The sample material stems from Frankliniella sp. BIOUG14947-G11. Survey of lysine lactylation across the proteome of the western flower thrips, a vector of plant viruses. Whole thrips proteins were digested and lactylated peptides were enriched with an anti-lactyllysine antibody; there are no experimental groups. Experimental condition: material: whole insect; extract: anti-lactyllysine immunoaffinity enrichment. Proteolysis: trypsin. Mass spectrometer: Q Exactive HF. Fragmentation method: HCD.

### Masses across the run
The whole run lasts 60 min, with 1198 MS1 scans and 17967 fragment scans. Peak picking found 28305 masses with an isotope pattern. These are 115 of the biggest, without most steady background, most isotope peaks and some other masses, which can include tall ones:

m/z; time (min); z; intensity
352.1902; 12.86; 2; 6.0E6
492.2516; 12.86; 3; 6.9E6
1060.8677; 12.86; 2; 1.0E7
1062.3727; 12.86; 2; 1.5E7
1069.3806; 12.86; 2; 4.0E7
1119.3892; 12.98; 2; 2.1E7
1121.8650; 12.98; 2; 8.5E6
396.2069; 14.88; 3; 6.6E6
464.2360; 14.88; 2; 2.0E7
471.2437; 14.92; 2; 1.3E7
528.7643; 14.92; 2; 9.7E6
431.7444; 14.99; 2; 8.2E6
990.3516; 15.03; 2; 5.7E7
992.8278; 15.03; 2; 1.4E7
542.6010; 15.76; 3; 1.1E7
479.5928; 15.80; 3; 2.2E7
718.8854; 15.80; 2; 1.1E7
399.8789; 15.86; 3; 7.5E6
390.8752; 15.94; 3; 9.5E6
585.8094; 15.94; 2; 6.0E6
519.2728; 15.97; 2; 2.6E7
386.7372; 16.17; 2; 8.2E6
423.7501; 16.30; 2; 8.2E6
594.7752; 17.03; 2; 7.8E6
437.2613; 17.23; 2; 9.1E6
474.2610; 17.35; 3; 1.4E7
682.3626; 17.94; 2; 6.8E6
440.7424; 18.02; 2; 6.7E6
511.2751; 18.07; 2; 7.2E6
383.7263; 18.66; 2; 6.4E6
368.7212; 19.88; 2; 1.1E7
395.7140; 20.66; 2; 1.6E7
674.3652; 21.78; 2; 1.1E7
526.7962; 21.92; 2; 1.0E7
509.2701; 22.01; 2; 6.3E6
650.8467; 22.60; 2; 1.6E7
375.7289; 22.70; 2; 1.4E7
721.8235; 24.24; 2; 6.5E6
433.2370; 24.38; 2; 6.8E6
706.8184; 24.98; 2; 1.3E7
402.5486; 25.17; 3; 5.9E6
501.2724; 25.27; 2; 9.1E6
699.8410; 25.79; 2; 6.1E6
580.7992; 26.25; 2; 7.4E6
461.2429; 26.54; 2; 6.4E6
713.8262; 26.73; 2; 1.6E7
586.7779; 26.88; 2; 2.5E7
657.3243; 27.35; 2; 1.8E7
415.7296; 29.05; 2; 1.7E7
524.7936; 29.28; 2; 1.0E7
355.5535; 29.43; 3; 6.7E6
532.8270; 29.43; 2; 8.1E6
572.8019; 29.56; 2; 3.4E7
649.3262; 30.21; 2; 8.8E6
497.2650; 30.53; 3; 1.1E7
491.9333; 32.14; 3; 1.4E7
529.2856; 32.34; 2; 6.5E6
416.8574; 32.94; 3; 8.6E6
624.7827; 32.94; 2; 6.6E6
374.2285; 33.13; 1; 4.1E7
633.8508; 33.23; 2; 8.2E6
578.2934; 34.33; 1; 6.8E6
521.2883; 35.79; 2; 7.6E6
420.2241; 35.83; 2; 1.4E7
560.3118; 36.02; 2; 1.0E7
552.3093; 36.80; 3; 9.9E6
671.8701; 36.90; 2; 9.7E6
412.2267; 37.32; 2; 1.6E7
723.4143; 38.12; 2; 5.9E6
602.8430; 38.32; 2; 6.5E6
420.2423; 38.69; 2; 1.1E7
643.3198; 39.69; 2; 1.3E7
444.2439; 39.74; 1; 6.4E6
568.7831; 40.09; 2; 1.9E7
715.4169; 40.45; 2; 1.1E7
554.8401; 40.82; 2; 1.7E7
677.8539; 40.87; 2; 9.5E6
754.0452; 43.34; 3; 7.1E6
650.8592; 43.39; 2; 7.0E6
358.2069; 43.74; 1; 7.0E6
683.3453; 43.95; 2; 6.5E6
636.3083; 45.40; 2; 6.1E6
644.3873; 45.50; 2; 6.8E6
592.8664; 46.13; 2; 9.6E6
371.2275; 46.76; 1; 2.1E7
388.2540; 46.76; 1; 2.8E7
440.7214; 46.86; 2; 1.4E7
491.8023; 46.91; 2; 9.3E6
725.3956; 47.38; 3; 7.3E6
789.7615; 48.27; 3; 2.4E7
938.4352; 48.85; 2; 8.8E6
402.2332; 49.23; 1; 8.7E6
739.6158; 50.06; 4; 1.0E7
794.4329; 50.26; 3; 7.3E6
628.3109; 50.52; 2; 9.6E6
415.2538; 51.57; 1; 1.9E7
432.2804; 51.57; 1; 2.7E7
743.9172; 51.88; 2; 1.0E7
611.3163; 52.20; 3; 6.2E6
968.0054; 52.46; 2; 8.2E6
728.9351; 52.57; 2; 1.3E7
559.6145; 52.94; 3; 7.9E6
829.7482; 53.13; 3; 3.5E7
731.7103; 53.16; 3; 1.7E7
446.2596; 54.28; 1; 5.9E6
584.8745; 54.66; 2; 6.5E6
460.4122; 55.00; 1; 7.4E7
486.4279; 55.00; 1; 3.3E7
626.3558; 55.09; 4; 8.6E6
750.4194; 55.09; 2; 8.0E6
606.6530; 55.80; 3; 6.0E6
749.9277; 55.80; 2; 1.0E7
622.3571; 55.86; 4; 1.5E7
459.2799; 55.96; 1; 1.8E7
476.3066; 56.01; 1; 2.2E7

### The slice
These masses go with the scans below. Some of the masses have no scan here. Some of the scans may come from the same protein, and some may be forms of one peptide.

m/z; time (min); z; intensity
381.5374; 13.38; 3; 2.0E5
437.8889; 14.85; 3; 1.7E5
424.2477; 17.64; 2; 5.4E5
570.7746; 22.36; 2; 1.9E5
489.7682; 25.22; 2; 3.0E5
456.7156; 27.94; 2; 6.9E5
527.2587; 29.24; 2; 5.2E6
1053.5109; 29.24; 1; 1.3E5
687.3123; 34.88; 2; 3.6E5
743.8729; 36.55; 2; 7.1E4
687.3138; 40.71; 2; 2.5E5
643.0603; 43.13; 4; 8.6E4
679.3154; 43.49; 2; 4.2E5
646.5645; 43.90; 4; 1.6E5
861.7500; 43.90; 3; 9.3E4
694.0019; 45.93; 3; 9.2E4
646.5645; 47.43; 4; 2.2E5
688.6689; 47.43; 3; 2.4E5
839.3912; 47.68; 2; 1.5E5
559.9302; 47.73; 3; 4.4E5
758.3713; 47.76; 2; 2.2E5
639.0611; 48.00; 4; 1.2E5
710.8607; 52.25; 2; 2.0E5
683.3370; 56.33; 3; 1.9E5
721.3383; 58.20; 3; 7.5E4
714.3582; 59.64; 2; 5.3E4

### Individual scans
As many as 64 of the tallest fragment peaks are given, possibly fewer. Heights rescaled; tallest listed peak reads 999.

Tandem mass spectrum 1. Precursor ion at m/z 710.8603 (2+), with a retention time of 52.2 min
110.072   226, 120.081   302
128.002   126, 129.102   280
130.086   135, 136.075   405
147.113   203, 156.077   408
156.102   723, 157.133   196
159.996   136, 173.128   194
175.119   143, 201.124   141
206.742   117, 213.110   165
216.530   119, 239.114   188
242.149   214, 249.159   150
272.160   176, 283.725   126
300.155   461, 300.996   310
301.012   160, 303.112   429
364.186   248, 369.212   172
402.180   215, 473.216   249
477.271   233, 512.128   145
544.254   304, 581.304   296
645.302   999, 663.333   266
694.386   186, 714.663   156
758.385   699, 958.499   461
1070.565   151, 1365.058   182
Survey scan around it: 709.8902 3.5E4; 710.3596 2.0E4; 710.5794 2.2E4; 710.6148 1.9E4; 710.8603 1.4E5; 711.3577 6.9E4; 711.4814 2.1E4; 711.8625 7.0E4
Rank 1: ADIYK(+72.02)ITAAVM(+15.99)H
Chance of being right: 90%
Not ruled out: none
What each peak is: 156.077 is y1, 303.112 is y2, 402.180 is y3, 473.216 is y4, 544.254 is y5, 645.302 is y6, 758.385 is y7, 958.499 is y8, 300.155 is b3, 663.333 is b5, 239.114 is y2-CH4SO, 581.304 is y6-CH4SO, 694.386 is y7-CH4SO, 272.160 is a3, 242.149 is int(AAV), 364.186 is int(YK(+72.02)), 477.271 is int(IYK(+72.02)), 110.072 is H immonium, 136.075 is Y immonium

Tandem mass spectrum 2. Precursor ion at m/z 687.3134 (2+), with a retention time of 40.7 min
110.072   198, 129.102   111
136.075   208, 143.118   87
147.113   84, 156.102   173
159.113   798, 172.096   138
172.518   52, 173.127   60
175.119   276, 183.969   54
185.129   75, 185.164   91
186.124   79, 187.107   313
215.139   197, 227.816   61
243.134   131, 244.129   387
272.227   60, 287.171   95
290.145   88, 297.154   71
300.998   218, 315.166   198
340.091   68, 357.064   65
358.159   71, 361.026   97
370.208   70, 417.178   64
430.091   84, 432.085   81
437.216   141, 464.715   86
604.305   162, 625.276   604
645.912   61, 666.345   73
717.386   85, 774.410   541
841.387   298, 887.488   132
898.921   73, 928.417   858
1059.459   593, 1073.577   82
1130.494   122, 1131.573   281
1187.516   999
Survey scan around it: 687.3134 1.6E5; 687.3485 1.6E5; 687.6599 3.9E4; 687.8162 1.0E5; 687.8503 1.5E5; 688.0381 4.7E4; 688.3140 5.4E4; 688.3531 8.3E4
Rank 1: SVGAMSK(+72.02)GM(+15.99)FDR
Chance of being right: 90%
Not ruled out: none
What each peak is: 175.119 is y1, 290.145 is y2, 437.216 is y3, 841.387 is y6, 928.417 is y7, 464.715 is y7++, 1059.459 is y8, 1130.494 is y9, 1187.516 is y10, 187.107 is b2, 244.129 is b3, 315.166 is b4, 297.154 is b4-H2O, 159.113 is a2, 287.171 is a4

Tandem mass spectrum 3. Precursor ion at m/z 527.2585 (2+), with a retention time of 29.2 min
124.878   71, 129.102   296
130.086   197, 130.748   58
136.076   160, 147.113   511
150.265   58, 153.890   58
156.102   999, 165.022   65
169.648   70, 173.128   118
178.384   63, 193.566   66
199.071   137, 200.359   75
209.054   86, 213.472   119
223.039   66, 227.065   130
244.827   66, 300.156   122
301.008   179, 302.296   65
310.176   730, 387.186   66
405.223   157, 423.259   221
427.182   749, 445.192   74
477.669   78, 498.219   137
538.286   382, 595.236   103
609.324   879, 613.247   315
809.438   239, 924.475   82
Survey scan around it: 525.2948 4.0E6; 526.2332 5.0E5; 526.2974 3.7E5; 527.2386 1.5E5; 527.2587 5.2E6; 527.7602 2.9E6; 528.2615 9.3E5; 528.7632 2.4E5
Rank 1: EDK(+72.02)ADIYK
Chance of being right: 90%
Not ruled out: none
What each peak is: 147.113 is y1, 310.176 is y2, 423.259 is y3, 538.286 is y4, 609.324 is y5, 809.438 is y6, 405.223 is y6++, 445.192 is b3, 129.102 is y1-H2O, 130.086 is y1-NH3, 227.065 is b2-H2O, 427.182 is b3-H2O, 498.219 is b4-H2O, 613.247 is b5-H2O, 300.156 is int(ADI), 387.186 is int(DK(+72.02)A), 136.076 is Y immonium

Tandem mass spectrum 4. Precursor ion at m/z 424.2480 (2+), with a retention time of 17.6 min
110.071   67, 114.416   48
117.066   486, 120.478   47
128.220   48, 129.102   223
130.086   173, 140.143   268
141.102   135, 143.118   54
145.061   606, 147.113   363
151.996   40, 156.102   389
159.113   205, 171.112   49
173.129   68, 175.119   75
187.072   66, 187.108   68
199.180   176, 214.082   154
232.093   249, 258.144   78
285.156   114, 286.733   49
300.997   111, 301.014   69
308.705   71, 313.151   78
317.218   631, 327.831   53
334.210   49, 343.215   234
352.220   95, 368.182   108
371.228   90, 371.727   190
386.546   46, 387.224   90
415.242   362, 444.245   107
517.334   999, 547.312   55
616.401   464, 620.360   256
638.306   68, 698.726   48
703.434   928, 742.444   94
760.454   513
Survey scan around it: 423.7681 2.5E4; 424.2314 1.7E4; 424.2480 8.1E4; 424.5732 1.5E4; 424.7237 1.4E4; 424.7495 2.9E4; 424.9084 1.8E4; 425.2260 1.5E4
Rank 1: SGSVK(+72.02)GLK
Chance of being right: 90%
Not ruled out: none
What each peak is: 147.113 is y1, 317.218 is y3, 517.334 is y4, 616.401 is y5, 308.705 is y5++, 703.434 is y6, 352.220 is y6++, 760.454 is y7, 145.061 is b2, 232.093 is b3, 129.102 is y1-H2O, 130.086 is y1-NH3, 343.215 is y6-H2O++, 742.444 is y7-H2O, 371.727 is y7-H2O++, 214.082 is b3-H2O, 313.151 is b4-H2O, 117.066 is a2, 415.242 is precursor-H2O++, 143.118 is int(GL-CO), 159.113 is int(SV-CO), 171.112 is int(GL), 187.108 is int(SV), 258.144 is int(K(+72.02)G), 371.228 is int(K(+72.02)GL), 387.224 is int(SVK(+72.02)), 444.245 is int(GSVK(+72.02))

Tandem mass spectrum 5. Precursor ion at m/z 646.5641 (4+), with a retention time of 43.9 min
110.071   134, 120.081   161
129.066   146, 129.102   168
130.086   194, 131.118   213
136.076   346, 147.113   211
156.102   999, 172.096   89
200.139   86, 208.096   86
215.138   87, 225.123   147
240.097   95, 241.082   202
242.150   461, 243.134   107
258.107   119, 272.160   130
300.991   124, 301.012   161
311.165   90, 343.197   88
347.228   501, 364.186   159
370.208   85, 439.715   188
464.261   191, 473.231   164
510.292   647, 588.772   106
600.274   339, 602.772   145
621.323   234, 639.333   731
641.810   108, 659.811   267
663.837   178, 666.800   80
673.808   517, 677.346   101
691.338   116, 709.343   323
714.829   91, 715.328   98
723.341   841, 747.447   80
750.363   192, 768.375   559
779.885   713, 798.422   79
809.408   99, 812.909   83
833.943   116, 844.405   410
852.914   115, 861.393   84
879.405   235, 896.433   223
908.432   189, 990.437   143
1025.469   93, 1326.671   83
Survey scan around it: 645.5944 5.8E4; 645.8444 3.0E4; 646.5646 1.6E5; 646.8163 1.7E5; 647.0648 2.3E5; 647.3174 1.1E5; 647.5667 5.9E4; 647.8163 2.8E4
Rank 1: LQQFFNHHM(+15.99)FVLEQEEYK(+72.02)K
Chance of being right: 90%
Not ruled out: none
What each peak is: 147.113 is y1, 347.228 is y2, 510.292 is y3, 639.333 is y4, 768.375 is y5, 896.433 is y6, 1025.469 is y7, 242.150 is b2, 370.208 is b3, 600.274 is b9++, 673.808 is b10++, 723.341 is b11++, 779.885 is b12++, 844.405 is b13++, 908.432 is b14++, 129.102 is y1-H2O, 130.086 is y1-NH3, 621.323 is y4-H2O, 311.165 is y4-H2O++, 750.363 is y5-H2O, 879.405 is y6-NH3, 439.715 is y6-H2O++, 225.123 is b2-NH3, 714.829 is b11-NH3++, 215.138 is int(LE-CO), 240.097 is int(EQ-H2O), 243.134 is int(LE), 258.107 is int(EQ), 364.186 is int(YK(+72.02)), 110.071 is H immonium, 120.081 is F immonium, 136.076 is Y immonium, 715.328 is b11-NH3++ 13C

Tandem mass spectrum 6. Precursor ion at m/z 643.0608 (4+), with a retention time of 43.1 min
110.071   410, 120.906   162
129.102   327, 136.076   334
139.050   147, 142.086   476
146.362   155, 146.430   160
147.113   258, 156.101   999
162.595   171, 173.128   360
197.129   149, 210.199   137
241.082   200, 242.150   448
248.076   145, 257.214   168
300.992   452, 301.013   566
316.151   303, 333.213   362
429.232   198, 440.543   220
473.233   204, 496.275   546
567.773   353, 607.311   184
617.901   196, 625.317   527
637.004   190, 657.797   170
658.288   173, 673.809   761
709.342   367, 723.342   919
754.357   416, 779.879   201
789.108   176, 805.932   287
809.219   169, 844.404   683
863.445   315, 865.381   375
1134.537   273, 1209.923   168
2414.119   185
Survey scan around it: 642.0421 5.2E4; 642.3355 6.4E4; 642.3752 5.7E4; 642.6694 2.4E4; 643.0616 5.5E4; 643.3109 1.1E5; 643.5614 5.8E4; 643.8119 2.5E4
Compared with scan 5, the neutral mass is about 14.01 Da lighter. Recurring here: that scan's b2, b10++, b11++, b12++, b13++ and y1. Moved by the same mass: scan 5's y2 to 333.213, y3 to 496.275, y4 to 625.317, y5 to 754.357.
Rank 1: LQQFFNHHM(+15.99)FVLEQEEYK(+58.01)K
Chance of being right: 75%
Not ruled out: none
What each peak is: 147.113 is y1, 333.213 is y2, 496.275 is y3, 625.317 is y4, 754.357 is y5, 242.150 is b2, 673.809 is b10++, 723.342 is b11++, 779.879 is b12++, 844.404 is b13++, 129.102 is y1-H2O, 607.311 is y4-H2O, 110.071 is H immonium, 136.076 is Y immonium

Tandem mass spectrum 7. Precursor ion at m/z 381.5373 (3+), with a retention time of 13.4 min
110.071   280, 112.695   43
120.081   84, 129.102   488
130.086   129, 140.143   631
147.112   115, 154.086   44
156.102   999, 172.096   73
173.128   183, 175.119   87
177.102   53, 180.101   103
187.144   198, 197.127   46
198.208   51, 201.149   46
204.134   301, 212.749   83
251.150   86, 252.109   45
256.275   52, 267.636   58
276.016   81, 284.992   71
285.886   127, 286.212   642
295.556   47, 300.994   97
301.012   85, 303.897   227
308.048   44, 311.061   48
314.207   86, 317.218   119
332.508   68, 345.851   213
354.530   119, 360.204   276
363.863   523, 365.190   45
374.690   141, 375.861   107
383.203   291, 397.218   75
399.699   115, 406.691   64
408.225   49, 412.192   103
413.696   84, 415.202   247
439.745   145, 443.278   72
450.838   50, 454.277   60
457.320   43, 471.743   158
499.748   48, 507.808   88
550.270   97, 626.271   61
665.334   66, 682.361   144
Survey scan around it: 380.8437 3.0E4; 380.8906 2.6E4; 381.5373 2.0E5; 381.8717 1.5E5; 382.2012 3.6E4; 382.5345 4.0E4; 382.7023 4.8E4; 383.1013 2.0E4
Rank 1: K(+72.02)LM(+15.99)NNHLGK
Chance of being right: 90%
Not ruled out: none
What each peak is: 147.112 is y1, 204.134 is y2, 317.218 is y3, 454.277 is y4, 682.361 is y6, 415.202 is y7++, 471.743 is y8++, 314.207 is b2, 413.696 is b6++, 129.102 is y1-H2O, 130.086 is y1-NH3, 665.334 is y6-NH3, 383.203 is y7-CH4SO++, 406.691 is y7-NH3++, 439.745 is y8-CH4SO++, 173.128 is a1, 286.212 is a2, 360.204 is precursor-CH4SO+++, 375.861 is precursor-NH3+++, 365.190 is int(NHL), 110.071 is H immonium

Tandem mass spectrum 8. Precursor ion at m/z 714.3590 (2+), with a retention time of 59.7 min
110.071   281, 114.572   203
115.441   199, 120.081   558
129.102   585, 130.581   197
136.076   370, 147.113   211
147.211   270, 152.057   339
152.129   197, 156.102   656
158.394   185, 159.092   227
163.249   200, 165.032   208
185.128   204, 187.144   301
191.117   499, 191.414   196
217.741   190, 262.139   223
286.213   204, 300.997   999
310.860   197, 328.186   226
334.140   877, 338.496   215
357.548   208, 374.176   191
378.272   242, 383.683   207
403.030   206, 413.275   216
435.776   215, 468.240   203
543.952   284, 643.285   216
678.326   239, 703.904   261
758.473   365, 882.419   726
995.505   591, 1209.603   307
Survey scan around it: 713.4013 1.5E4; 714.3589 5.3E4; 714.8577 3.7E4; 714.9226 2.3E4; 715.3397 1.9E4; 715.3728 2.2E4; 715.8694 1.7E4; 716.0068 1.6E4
Rank 1: AFDVLGFSK(+72.02)EDK
Chance of being right: 90%
Not ruled out: none
What each peak is: 147.113 is y1, 262.139 is y2, 678.326 is y5, 882.419 is y7, 995.505 is y8, 1209.603 is y10, 334.140 is b3, 129.102 is y1-H2O, 191.117 is a2, 328.186 is int(DVL), 120.081 is F immonium

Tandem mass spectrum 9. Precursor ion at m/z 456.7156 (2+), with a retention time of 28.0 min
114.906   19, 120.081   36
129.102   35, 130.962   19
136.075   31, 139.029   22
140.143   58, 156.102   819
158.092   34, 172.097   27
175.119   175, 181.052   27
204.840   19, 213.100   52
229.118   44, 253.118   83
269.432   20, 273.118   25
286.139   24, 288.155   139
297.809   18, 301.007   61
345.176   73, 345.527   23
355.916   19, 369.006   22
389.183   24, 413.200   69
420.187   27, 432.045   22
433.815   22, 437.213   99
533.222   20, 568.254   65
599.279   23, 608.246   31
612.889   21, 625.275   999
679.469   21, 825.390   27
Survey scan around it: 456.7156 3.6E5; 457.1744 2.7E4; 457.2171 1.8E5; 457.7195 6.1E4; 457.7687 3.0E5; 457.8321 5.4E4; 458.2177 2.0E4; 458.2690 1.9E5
Rank 1: SK(+72.02)GMFDR
Chance of being right: 90%
Not ruled out: none
What each peak is: 175.119 is y1, 437.213 is y3, 568.254 is y4, 625.275 is y5, 825.390 is y6, 413.200 is y6++, 288.155 is b2, 345.176 is b3, 158.092 is y1-NH3, 273.118 is y2-NH3, 420.187 is y3-NH3, 608.246 is y5-NH3, 389.183 is int(K(+72.02)GM), 120.081 is F immonium

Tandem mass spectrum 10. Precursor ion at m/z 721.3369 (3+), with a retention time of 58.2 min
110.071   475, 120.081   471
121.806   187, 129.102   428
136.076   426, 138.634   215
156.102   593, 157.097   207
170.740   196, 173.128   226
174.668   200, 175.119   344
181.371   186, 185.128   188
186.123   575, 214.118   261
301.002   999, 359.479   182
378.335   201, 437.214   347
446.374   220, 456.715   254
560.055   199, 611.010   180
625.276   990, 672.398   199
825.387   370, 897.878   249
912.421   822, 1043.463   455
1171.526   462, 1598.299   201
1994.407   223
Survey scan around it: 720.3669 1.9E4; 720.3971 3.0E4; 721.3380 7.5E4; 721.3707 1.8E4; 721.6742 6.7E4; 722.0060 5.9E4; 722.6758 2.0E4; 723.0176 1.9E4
Rank 1: NVNQVSYSVGAMSK(+72.02)GMFDR
Chance of being right: 40%
Not ruled out: none
What each peak is: 175.119 is y1, 437.214 is y3, 625.276 is y5, 825.387 is y6, 912.421 is y7, 456.715 is y7++, 1043.463 is y8, 1171.526 is y10, 214.118 is b2, 186.123 is a2, 129.102 is int(VG-CO), 157.097 is int(VG), 120.081 is F immonium, 136.076 is Y immonium

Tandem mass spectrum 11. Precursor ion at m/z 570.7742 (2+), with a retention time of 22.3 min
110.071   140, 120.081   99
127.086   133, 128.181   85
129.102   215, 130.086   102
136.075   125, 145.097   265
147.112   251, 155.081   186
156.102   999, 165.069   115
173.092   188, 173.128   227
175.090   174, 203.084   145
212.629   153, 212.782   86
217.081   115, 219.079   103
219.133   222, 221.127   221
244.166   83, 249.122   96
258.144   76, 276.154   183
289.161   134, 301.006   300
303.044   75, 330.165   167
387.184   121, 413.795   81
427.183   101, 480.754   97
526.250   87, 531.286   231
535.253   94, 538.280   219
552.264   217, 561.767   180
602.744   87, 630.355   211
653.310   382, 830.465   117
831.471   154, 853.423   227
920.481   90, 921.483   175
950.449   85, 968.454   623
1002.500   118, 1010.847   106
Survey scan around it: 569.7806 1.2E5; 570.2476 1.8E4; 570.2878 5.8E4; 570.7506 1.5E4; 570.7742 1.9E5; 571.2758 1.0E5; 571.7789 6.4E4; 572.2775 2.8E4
Rank 1: ATDK(+72.02)TFEEK
Chance of being right: 90%
Not ruled out: none
What each peak is: 147.112 is y1, 276.154 is y2, 552.264 is y4, 653.310 is y5, 853.423 is y6, 968.454 is y7, 535.253 is y8++, 173.092 is b2, 129.102 is y1-H2O, 130.086 is y1-NH3, 258.144 is y2-H2O, 387.184 is y3-H2O, 950.449 is y7-H2O, 526.250 is y8-H2O++, 155.081 is b2-H2O, 145.097 is a2, 561.767 is precursor-H2O++, 120.081 is F immonium

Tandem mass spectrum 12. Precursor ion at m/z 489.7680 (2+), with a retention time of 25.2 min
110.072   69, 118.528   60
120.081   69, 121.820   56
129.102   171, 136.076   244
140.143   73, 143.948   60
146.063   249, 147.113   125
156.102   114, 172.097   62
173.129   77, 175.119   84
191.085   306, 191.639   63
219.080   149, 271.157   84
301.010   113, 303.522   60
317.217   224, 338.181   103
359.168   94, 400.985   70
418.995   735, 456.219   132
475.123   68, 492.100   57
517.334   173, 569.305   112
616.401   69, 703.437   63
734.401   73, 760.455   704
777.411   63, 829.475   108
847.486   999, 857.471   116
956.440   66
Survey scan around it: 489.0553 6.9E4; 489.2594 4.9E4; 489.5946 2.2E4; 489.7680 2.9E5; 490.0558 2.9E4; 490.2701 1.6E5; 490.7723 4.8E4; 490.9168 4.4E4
Relative to scan 4, the neutral mass is about 131.04 Da heavier. The peaks in common include that scan's y1, y3, y4, y5, y6 and y7.
Rank 1: MSGSVK(+72.02)GLK
Chance of being right: 90%
Not ruled out: none
What each peak is: 147.113 is y1, 317.217 is y3, 517.334 is y4, 616.401 is y5, 703.437 is y6, 760.455 is y7, 847.486 is y8, 219.080 is b2, 129.102 is y1-H2O, 829.475 is y8-H2O, 191.085 is a2

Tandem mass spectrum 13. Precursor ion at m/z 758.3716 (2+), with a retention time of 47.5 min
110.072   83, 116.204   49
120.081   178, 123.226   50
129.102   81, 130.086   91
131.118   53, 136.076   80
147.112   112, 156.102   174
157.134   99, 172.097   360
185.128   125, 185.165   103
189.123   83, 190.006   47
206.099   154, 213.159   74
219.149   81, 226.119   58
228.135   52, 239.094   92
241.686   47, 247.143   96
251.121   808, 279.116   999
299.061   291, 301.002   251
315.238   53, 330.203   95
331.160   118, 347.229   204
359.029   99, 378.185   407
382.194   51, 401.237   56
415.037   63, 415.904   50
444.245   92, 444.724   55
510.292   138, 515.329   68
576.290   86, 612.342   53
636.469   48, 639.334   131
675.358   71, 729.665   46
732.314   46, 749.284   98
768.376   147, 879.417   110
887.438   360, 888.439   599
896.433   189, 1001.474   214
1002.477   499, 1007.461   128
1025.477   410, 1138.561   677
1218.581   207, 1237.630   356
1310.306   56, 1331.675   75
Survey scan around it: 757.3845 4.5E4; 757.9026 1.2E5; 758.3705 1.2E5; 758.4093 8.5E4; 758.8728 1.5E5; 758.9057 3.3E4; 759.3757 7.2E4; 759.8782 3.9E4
Against scan 5, the neutral mass is about 1067.50 Da lighter. Recurring here: scan 5's y1, y2, y3, y4, y5, y6 and y7.
Rank 1: MFVLEQEEYK(+72.02)K
Chance of being right: 90%
Not ruled out: none
What each peak is: 147.112 is y1, 347.229 is y2, 510.292 is y3, 639.334 is y4, 768.376 is y5, 896.433 is y6, 1025.477 is y7, 1138.561 is y8, 1237.630 is y9, 279.116 is b2, 378.185 is b3, 129.102 is y1-H2O, 130.086 is y1-NH3, 330.203 is y2-NH3, 1007.461 is y7-H2O, 251.121 is a2, 185.165 is int(VL-CO), 213.159 is int(VL), 219.149 is int(FV-CO), 247.143 is int(FV), 120.081 is F immonium, 136.076 is Y immonium

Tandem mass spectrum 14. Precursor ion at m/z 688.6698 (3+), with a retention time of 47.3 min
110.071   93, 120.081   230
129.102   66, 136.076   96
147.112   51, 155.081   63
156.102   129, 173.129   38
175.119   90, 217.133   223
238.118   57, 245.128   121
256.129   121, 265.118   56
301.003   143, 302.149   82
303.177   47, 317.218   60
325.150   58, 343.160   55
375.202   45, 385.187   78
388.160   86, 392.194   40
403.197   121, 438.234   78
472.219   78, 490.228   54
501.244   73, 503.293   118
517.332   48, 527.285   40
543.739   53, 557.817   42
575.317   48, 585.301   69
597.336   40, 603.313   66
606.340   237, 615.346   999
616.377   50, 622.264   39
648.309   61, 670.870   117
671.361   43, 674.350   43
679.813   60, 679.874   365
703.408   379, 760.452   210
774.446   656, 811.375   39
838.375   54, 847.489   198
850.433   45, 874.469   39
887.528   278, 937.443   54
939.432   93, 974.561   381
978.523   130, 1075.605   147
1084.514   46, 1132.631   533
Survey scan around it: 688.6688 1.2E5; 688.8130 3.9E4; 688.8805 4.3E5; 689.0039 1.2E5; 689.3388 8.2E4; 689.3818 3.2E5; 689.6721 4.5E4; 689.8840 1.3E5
Against scan 12, the neutral mass is about 1085.47 Da heavier. Shared peaks include scan 12's y1, y3, y4, y7 and y8.
Rank 1: SYHIFYQM(+15.99)MSGSVK(+72.02)GLK
Chance of being right: 75%
Not ruled out: none
What each peak is: 147.112 is y1, 317.218 is y3, 517.332 is y4, 760.452 is y7, 847.489 is y8, 978.523 is y9, 388.160 is b3, 501.244 is b4, 648.309 is b5, 811.375 is b6, 939.432 is b7, 543.739 is b8++, 129.102 is y1-H2O, 110.071 is H immonium, 120.081 is F immonium, 136.076 is Y immonium

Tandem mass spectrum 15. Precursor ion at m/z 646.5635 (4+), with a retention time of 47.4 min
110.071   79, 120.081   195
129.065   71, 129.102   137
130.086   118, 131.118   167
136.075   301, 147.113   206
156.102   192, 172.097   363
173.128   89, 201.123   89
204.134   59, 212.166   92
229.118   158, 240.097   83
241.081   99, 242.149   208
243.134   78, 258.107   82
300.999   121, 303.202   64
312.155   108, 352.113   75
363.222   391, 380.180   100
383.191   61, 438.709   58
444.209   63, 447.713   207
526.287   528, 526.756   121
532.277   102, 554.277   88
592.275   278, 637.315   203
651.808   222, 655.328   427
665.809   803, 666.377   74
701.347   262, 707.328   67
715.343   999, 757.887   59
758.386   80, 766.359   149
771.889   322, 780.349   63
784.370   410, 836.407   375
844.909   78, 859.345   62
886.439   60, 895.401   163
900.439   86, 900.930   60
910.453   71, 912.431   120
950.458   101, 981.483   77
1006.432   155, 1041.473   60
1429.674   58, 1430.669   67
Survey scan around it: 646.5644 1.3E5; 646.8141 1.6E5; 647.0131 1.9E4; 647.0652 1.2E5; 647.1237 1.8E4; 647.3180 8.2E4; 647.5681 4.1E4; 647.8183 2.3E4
Rank 1: LQQFFNHHMFVLEQEEYK(+86.04)K at M+2
Chance of being right: 70%
Not ruled out: LQQFFNHHMFVLEQ(+0.98)EEYK(+86.04)K at M+1 (20%)
Deamidation and a 13C precursor both add about 1 Da.
What each peak is for the leading candidate: 147.113 is y1, 910.453 is y6, 242.149 is b2, 526.756 is b8++, 592.275 is b9++, 665.809 is b10++, 444.209 is b10+++, 1429.674 is b11, 715.343 is b11++, 771.889 is b12++, 836.407 is b13++, 900.439 is b14++, 129.102 is y1-H2O, 130.086 is y1-NH3, 383.191 is y5-NH3++, 950.458 is y14-H2O++, 240.097 is int(EQ-H2O), 243.134 is int(LE), 258.107 is int(EQ), 110.071 is H immonium, 120.081 is F immonium, 136.075 is Y immonium, 1430.669 is b11 13C

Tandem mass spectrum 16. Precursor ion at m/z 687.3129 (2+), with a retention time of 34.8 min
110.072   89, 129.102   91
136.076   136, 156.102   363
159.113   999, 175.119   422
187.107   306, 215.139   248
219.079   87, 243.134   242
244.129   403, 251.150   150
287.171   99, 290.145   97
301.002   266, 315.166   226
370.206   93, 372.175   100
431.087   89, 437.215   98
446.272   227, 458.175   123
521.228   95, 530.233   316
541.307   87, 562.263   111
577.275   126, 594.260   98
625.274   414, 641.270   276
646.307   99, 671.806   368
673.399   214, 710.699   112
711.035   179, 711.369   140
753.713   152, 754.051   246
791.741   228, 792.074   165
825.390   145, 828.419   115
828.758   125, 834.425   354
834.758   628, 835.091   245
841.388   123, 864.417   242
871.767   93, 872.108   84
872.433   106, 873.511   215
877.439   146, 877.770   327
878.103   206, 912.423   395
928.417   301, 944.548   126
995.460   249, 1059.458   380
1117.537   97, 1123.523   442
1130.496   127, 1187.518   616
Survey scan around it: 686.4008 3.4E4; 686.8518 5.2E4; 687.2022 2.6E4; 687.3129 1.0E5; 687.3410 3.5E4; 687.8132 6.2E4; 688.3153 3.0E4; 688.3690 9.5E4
Same precursor as scan 2, but 6 min earlier. A modification may sit on another residue here, which would move the fragments between the two sites. Shared peaks include scan 2's b3, b4, y1, y2, y3, y8, y9 and y10.
Rank 1: SVGAM(+15.99)SK(+72.02)GMFDR
Chance of being right: 85%
Not ruled out: none
What each peak is: 175.119 is y1, 290.145 is y2, 437.215 is y3, 625.274 is y5, 825.390 is y6, 912.423 is y7, 1059.458 is y8, 530.233 is y8++, 1130.496 is y9, 1187.518 is y10, 594.260 is y10++, 187.107 is b2, 244.129 is b3, 315.166 is b4, 995.460 is y8-CH4SO, 521.228 is y8-H2O++, 1123.523 is y10-CH4SO, 562.263 is y10-CH4SO++, 159.113 is a2, 287.171 is a4

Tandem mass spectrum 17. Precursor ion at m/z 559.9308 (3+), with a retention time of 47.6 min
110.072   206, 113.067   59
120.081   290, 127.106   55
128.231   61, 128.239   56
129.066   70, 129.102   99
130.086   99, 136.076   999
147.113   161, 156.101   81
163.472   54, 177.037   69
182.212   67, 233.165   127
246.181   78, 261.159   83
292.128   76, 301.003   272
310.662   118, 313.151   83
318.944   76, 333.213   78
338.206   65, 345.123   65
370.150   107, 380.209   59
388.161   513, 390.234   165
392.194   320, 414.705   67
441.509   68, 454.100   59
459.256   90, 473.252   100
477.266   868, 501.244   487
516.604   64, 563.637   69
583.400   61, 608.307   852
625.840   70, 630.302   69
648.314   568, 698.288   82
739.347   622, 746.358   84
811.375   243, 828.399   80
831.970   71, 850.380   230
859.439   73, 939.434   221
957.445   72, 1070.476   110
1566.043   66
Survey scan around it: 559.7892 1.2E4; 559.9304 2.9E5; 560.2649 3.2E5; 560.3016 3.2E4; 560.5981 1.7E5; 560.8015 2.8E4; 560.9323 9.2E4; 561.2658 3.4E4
Rank 1: SYHIFYQMMSGSVK
Chance of being right: 99%
Not ruled out: none
What each peak is: 147.113 is y1, 246.181 is y2, 333.213 is y3, 390.234 is y4, 477.266 is y5, 608.307 is y6, 739.347 is y7, 388.161 is b3, 501.244 is b4, 648.314 is b5, 811.375 is b6, 939.434 is b7, 1070.476 is b8, 129.102 is y1-H2O, 130.086 is y1-NH3, 459.256 is y5-H2O, 850.380 is y8-NH3, 370.150 is b3-H2O, 630.302 is b5-H2O, 473.252 is a4, 233.165 is int(IF-CO), 261.159 is int(IF), 292.128 is int(YQ), 110.072 is H immonium, 120.081 is F immonium, 136.076 is Y immonium

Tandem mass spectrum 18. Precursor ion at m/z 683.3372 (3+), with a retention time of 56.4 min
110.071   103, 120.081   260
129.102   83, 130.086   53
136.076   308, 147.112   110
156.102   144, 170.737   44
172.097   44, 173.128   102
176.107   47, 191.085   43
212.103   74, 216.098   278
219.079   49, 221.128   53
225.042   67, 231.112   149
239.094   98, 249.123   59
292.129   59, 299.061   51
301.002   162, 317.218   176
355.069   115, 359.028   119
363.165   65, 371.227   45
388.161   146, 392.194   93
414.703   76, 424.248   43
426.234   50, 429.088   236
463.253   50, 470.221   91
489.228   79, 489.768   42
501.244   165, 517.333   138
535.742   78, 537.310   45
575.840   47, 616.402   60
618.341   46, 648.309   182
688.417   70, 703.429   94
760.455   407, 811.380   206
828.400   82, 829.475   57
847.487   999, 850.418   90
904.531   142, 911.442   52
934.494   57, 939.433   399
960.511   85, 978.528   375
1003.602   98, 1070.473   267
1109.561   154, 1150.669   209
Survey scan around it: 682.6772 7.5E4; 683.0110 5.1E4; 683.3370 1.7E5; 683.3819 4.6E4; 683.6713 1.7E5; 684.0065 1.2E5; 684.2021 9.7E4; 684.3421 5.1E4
Compared with scan 12, the neutral mass is about 1069.47 Da heavier. Shared peaks include that scan's y1, y3, y4, y5, y6, y7 and y8.
Rank 1: SYHIFYQMMSGSVK(+72.02)GLK
Chance of being right: 90%
Not ruled out: none
What each peak is: 147.112 is y1, 317.218 is y3, 517.333 is y4, 616.402 is y5, 703.429 is y6, 760.455 is y7, 847.487 is y8, 424.248 is y8++, 978.528 is y9, 489.768 is y9++, 1109.561 is y10, 388.161 is b3, 501.244 is b4, 648.309 is b5, 811.380 is b6, 939.433 is b7, 470.221 is b7++, 1070.473 is b8, 535.742 is b8++, 129.102 is y1-H2O, 130.086 is y1-NH3, 829.475 is y8-H2O, 960.511 is y9-H2O, 911.442 is a7, 191.085 is int(MS-CO), 219.079 is int(MS), 292.129 is int(YQ), 371.227 is int(K(+72.02)GL), 110.071 is H immonium, 120.081 is F immonium, 136.076 is Y immonium

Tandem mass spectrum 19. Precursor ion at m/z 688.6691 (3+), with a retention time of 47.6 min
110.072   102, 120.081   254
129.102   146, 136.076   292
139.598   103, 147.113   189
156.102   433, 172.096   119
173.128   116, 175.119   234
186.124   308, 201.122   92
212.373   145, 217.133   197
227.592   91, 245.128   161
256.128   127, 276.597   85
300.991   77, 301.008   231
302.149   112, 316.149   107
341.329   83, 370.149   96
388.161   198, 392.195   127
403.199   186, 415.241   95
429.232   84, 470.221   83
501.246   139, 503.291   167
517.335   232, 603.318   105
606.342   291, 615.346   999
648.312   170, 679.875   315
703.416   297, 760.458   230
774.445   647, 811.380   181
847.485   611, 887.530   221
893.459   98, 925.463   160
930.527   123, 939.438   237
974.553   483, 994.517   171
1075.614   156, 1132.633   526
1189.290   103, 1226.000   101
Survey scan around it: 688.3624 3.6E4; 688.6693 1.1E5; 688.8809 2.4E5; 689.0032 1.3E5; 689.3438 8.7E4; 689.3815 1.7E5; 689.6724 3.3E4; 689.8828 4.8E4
Compared with scan 18, the neutral mass is about 16.00 Da heavier. The peaks in common include scan 18's b5, b6, b7, b7++, y1, y4, y7 and y8. Shifted by that mass: scan 18's y9 to 994.517.
Rank 1: SYHIFYQMM(+15.99)SGSVK(+72.02)GLK
Chance of being right: 80%
Not ruled out: SYHIFYQM(+15.99)MSGSVK(+72.02)GLK (5%)
The fragments leave the site open.
What each peak is for the leading candidate: 147.113 is y1, 517.335 is y4, 760.458 is y7, 847.485 is y8, 994.517 is y9, 388.161 is b3, 501.246 is b4, 648.312 is b5, 811.380 is b6, 939.438 is b7, 470.221 is b7++, 129.102 is y1-H2O, 415.241 is y8-H2O++, 930.527 is y9-CH4SO, 370.149 is b3-H2O, 110.072 is H immonium, 120.081 is F immonium, 136.076 is Y immonium

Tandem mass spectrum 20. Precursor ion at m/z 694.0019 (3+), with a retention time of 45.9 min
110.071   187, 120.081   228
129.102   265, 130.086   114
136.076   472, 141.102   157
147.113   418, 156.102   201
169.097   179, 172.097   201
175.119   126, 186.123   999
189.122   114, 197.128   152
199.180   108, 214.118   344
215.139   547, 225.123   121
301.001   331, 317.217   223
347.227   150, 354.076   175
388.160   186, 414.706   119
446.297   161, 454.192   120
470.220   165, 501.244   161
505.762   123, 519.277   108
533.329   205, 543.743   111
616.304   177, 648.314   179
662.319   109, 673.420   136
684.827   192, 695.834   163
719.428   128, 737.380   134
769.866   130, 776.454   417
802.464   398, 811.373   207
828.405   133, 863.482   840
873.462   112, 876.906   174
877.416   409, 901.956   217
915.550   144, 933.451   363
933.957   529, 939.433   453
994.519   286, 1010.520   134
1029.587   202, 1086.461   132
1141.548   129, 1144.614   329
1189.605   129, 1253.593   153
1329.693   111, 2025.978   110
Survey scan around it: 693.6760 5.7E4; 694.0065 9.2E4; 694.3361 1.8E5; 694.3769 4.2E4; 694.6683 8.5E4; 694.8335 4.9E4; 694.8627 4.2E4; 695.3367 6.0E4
Rank 1: SYHIFYQM(+15.99)MSGSVK(+86.04)GLK at M+2
Chance of being right: 85%
Not ruled out: none
What each peak is: 147.113 is y1, 317.217 is y3, 388.160 is b3, 501.244 is b4, 648.314 is b5, 811.373 is b6, 939.433 is b7, 470.220 is b7++, 1086.461 is b8, 543.743 is b8++, 129.102 is y1-H2O, 130.086 is y1-NH3, 110.071 is H immonium, 120.081 is F immonium, 136.076 is Y immonium

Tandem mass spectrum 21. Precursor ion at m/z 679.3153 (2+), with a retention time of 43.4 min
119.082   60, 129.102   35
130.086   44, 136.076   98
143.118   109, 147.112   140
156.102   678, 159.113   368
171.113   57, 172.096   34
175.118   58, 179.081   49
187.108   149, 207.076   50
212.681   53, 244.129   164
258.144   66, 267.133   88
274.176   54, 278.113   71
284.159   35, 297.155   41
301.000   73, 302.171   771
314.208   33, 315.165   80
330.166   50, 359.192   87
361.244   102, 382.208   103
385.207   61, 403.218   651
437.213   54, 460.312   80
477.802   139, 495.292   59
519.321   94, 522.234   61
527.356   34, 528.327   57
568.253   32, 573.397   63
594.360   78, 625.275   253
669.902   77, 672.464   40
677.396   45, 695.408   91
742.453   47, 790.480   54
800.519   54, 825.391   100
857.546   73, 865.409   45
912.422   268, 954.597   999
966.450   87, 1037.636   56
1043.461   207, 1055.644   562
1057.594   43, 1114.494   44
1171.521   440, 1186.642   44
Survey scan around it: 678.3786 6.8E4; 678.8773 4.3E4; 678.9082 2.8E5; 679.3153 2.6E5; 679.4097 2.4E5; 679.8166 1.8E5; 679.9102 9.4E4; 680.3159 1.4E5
Compared with scan 16, this peptide measures about 16.00 Da lighter. The peaks in common include that scan's b2, b3, b4, y1, y3, y5, y6 and y7. Moved by the same mass, divided by the ion's charge: that scan's y8 to 1043.461, y8++ to 522.234, y9 to 1114.494, y10 to 1171.521.
Rank 1: SVGAMSK(+72.02)GMFDR
Chance of being right: 90%
Not ruled out: none
What each peak is: 175.118 is y1, 437.213 is y3, 568.253 is y4, 625.275 is y5, 825.391 is y6, 912.422 is y7, 1043.461 is y8, 522.234 is y8++, 1114.494 is y9, 1171.521 is y10, 187.108 is b2, 244.129 is b3, 315.165 is b4, 297.155 is b4-H2O, 159.113 is a2

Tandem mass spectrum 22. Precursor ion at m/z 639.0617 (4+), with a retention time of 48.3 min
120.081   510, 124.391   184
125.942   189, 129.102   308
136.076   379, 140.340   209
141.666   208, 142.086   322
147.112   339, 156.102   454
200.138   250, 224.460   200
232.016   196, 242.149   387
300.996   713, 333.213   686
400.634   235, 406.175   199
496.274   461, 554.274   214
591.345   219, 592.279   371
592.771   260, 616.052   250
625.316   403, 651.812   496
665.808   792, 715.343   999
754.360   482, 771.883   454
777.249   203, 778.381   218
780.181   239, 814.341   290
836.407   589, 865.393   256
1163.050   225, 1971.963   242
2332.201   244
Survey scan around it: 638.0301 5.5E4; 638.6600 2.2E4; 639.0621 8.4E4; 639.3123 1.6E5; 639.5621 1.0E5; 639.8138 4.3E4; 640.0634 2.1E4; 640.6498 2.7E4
Rank 1: LQQFFNHHMFVLEQEEYK(+58.01)K
Chance of being right: 75%
Not ruled out: none
What each peak is: 147.112 is y1, 333.213 is y2, 496.274 is y3, 625.316 is y4, 754.360 is y5, 242.149 is b2, 778.381 is b6, 592.279 is b9++, 665.808 is b10++, 715.343 is b11++, 771.883 is b12++, 836.407 is b13++, 129.102 is y1-H2O, 865.393 is y6-NH3, 120.081 is F immonium, 136.076 is Y immonium

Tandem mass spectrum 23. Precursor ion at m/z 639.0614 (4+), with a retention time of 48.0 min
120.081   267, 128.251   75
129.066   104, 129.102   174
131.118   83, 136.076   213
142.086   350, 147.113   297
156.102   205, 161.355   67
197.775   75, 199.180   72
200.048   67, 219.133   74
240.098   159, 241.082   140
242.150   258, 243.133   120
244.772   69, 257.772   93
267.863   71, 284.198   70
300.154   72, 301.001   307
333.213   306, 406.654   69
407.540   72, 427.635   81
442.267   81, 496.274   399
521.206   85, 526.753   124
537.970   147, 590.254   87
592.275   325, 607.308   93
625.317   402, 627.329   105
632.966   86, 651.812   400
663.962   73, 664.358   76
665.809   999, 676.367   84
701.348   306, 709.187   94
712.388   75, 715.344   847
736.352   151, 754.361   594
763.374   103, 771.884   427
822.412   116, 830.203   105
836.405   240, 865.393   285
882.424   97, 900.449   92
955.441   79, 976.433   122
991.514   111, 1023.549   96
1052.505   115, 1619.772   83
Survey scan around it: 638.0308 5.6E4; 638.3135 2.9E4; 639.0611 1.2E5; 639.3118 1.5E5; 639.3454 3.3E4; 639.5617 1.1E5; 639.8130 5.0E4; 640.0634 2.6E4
Rank 1: LQQFFNHHMFVLEQEEYK(+58.01)K
Chance of being right: 75%
Not ruled out: none
What each peak is: 147.113 is y1, 333.213 is y2, 496.274 is y3, 625.317 is y4, 754.361 is y5, 882.424 is y6, 242.150 is b2, 1052.505 is b8, 526.753 is b8++, 592.275 is b9++, 665.809 is b10++, 715.344 is b11++, 771.884 is b12++, 836.405 is b13++, 129.102 is y1-H2O, 607.308 is y4-H2O, 736.352 is y5-H2O, 865.393 is y6-NH3, 763.374 is b12-NH3++, 243.133 is int(LE), 120.081 is F immonium, 136.076 is Y immonium

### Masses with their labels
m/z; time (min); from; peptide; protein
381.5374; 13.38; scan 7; K(+72.02)LM(+15.99)NNHLGK; Myosin heavy chain, muscle isoform X3 (A0A9C6X1S5)
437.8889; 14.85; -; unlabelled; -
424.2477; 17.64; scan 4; SGSVK(+72.02)GLK; Myosin heavy chain, muscle isoform X3 (A0A9C6X1S5)
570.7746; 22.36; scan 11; ATDK(+72.02)TFEEK; Myosin heavy chain, muscle isoform X3 (A0A9C6X1S5)
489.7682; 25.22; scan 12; MSGSVK(+72.02)GLK; Myosin heavy chain, muscle isoform X3 (A0A9C6X1S5)
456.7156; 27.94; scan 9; SK(+72.02)GMFDR; Myosin heavy chain, muscle isoform X3 (A0A9C6X1S5)
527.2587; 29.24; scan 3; EDK(+72.02)ADIYK; Myosin heavy chain, muscle isoform X3 (A0A9C6X1S5)
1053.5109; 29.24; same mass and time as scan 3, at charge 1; EDK(+72.02)ADIYK; Myosin heavy chain, muscle isoform X3 (A0A9C6X1S5)
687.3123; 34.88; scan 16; SVGAM(+15.99)SK(+72.02)GMFDR; Myosin heavy chain, muscle isoform X3 (A0A9C6X1S5)
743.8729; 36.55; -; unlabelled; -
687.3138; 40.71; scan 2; SVGAMSK(+72.02)GM(+15.99)FDR; Myosin heavy chain, muscle isoform X3 (A0A9C6X1S5)
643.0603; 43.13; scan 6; LQQFFNHHM(+15.99)FVLEQEEYK(+58.01)K (uncertain); Myosin heavy chain, muscle isoform X3 (A0A9C6X1S5), if the peptide is right
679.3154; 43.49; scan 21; SVGAMSK(+72.02)GMFDR; Myosin heavy chain, muscle isoform X3 (A0A9C6X1S5)
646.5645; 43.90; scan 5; LQQFFNHHM(+15.99)FVLEQEEYK(+72.02)K; Myosin heavy chain, muscle isoform X3 (A0A9C6X1S5)
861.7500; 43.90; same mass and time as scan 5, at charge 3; LQQFFNHHM(+15.99)FVLEQEEYK(+72.02)K; Myosin heavy chain, muscle isoform X3 (A0A9C6X1S5)
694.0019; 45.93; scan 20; SYHIFYQM(+15.99)MSGSVK(+86.04)GLK at M+2; Myosin heavy chain, muscle isoform X3 (A0A9C6X1S5)
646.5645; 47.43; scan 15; LQQFFNHHMFVLEQEEYK(+86.04)K at M+2 (uncertain); Myosin heavy chain, muscle isoform X3 (A0A9C6X1S5)
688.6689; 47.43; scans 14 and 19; SYHIFYQMM(+15.99)SGSVK(+72.02)GLK (site uncertain); Myosin heavy chain, muscle isoform X3 (A0A9C6X1S5)
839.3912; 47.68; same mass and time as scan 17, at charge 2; SYHIFYQMMSGSVK; Myosin heavy chain, muscle isoform X3 (A0A9C6X1S5)
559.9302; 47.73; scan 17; SYHIFYQMMSGSVK; Myosin heavy chain, muscle isoform X3 (A0A9C6X1S5)
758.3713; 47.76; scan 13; MFVLEQEEYK(+72.02)K; Myosin heavy chain, muscle isoform X3 (A0A9C6X1S5)
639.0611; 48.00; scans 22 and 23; LQQFFNHHMFVLEQEEYK(+58.01)K (uncertain); Myosin heavy chain, muscle isoform X3 (A0A9C6X1S5), if the peptide is right
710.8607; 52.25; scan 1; ADIYK(+72.02)ITAAVM(+15.99)H; Myosin heavy chain, muscle isoform X3 (A0A9C6X1S5)
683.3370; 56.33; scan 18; SYHIFYQMMSGSVK(+72.02)GLK; Myosin heavy chain, muscle isoform X3 (A0A9C6X1S5)
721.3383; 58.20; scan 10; NVNQVSYSVGAMSK(+72.02)GMFDR (only a guess); Myosin heavy chain, muscle isoform X3 (A0A9C6X1S5), if the peptide is right
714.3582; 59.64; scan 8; AFDVLGFSK(+72.02)EDK; Myosin heavy chain, muscle isoform X3 (A0A9C6X1S5)

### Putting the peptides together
- Scans 1, 2, 3, 4, 5, 7, 8, 9, 11, 12, 13, 15, 16, 17, 18, 19, 20 and 21: 13 peptides of Myosin heavy chain, muscle isoform X3 (LOC113201709, A0A9C6X1S5, Frankliniella occidentalis). These scans cover residues 284-300, 337-360, 425-436, 487-505 and 545-561 of its 1968 residues. Scans 6, 10, 14, 22 and 23 may belong here too.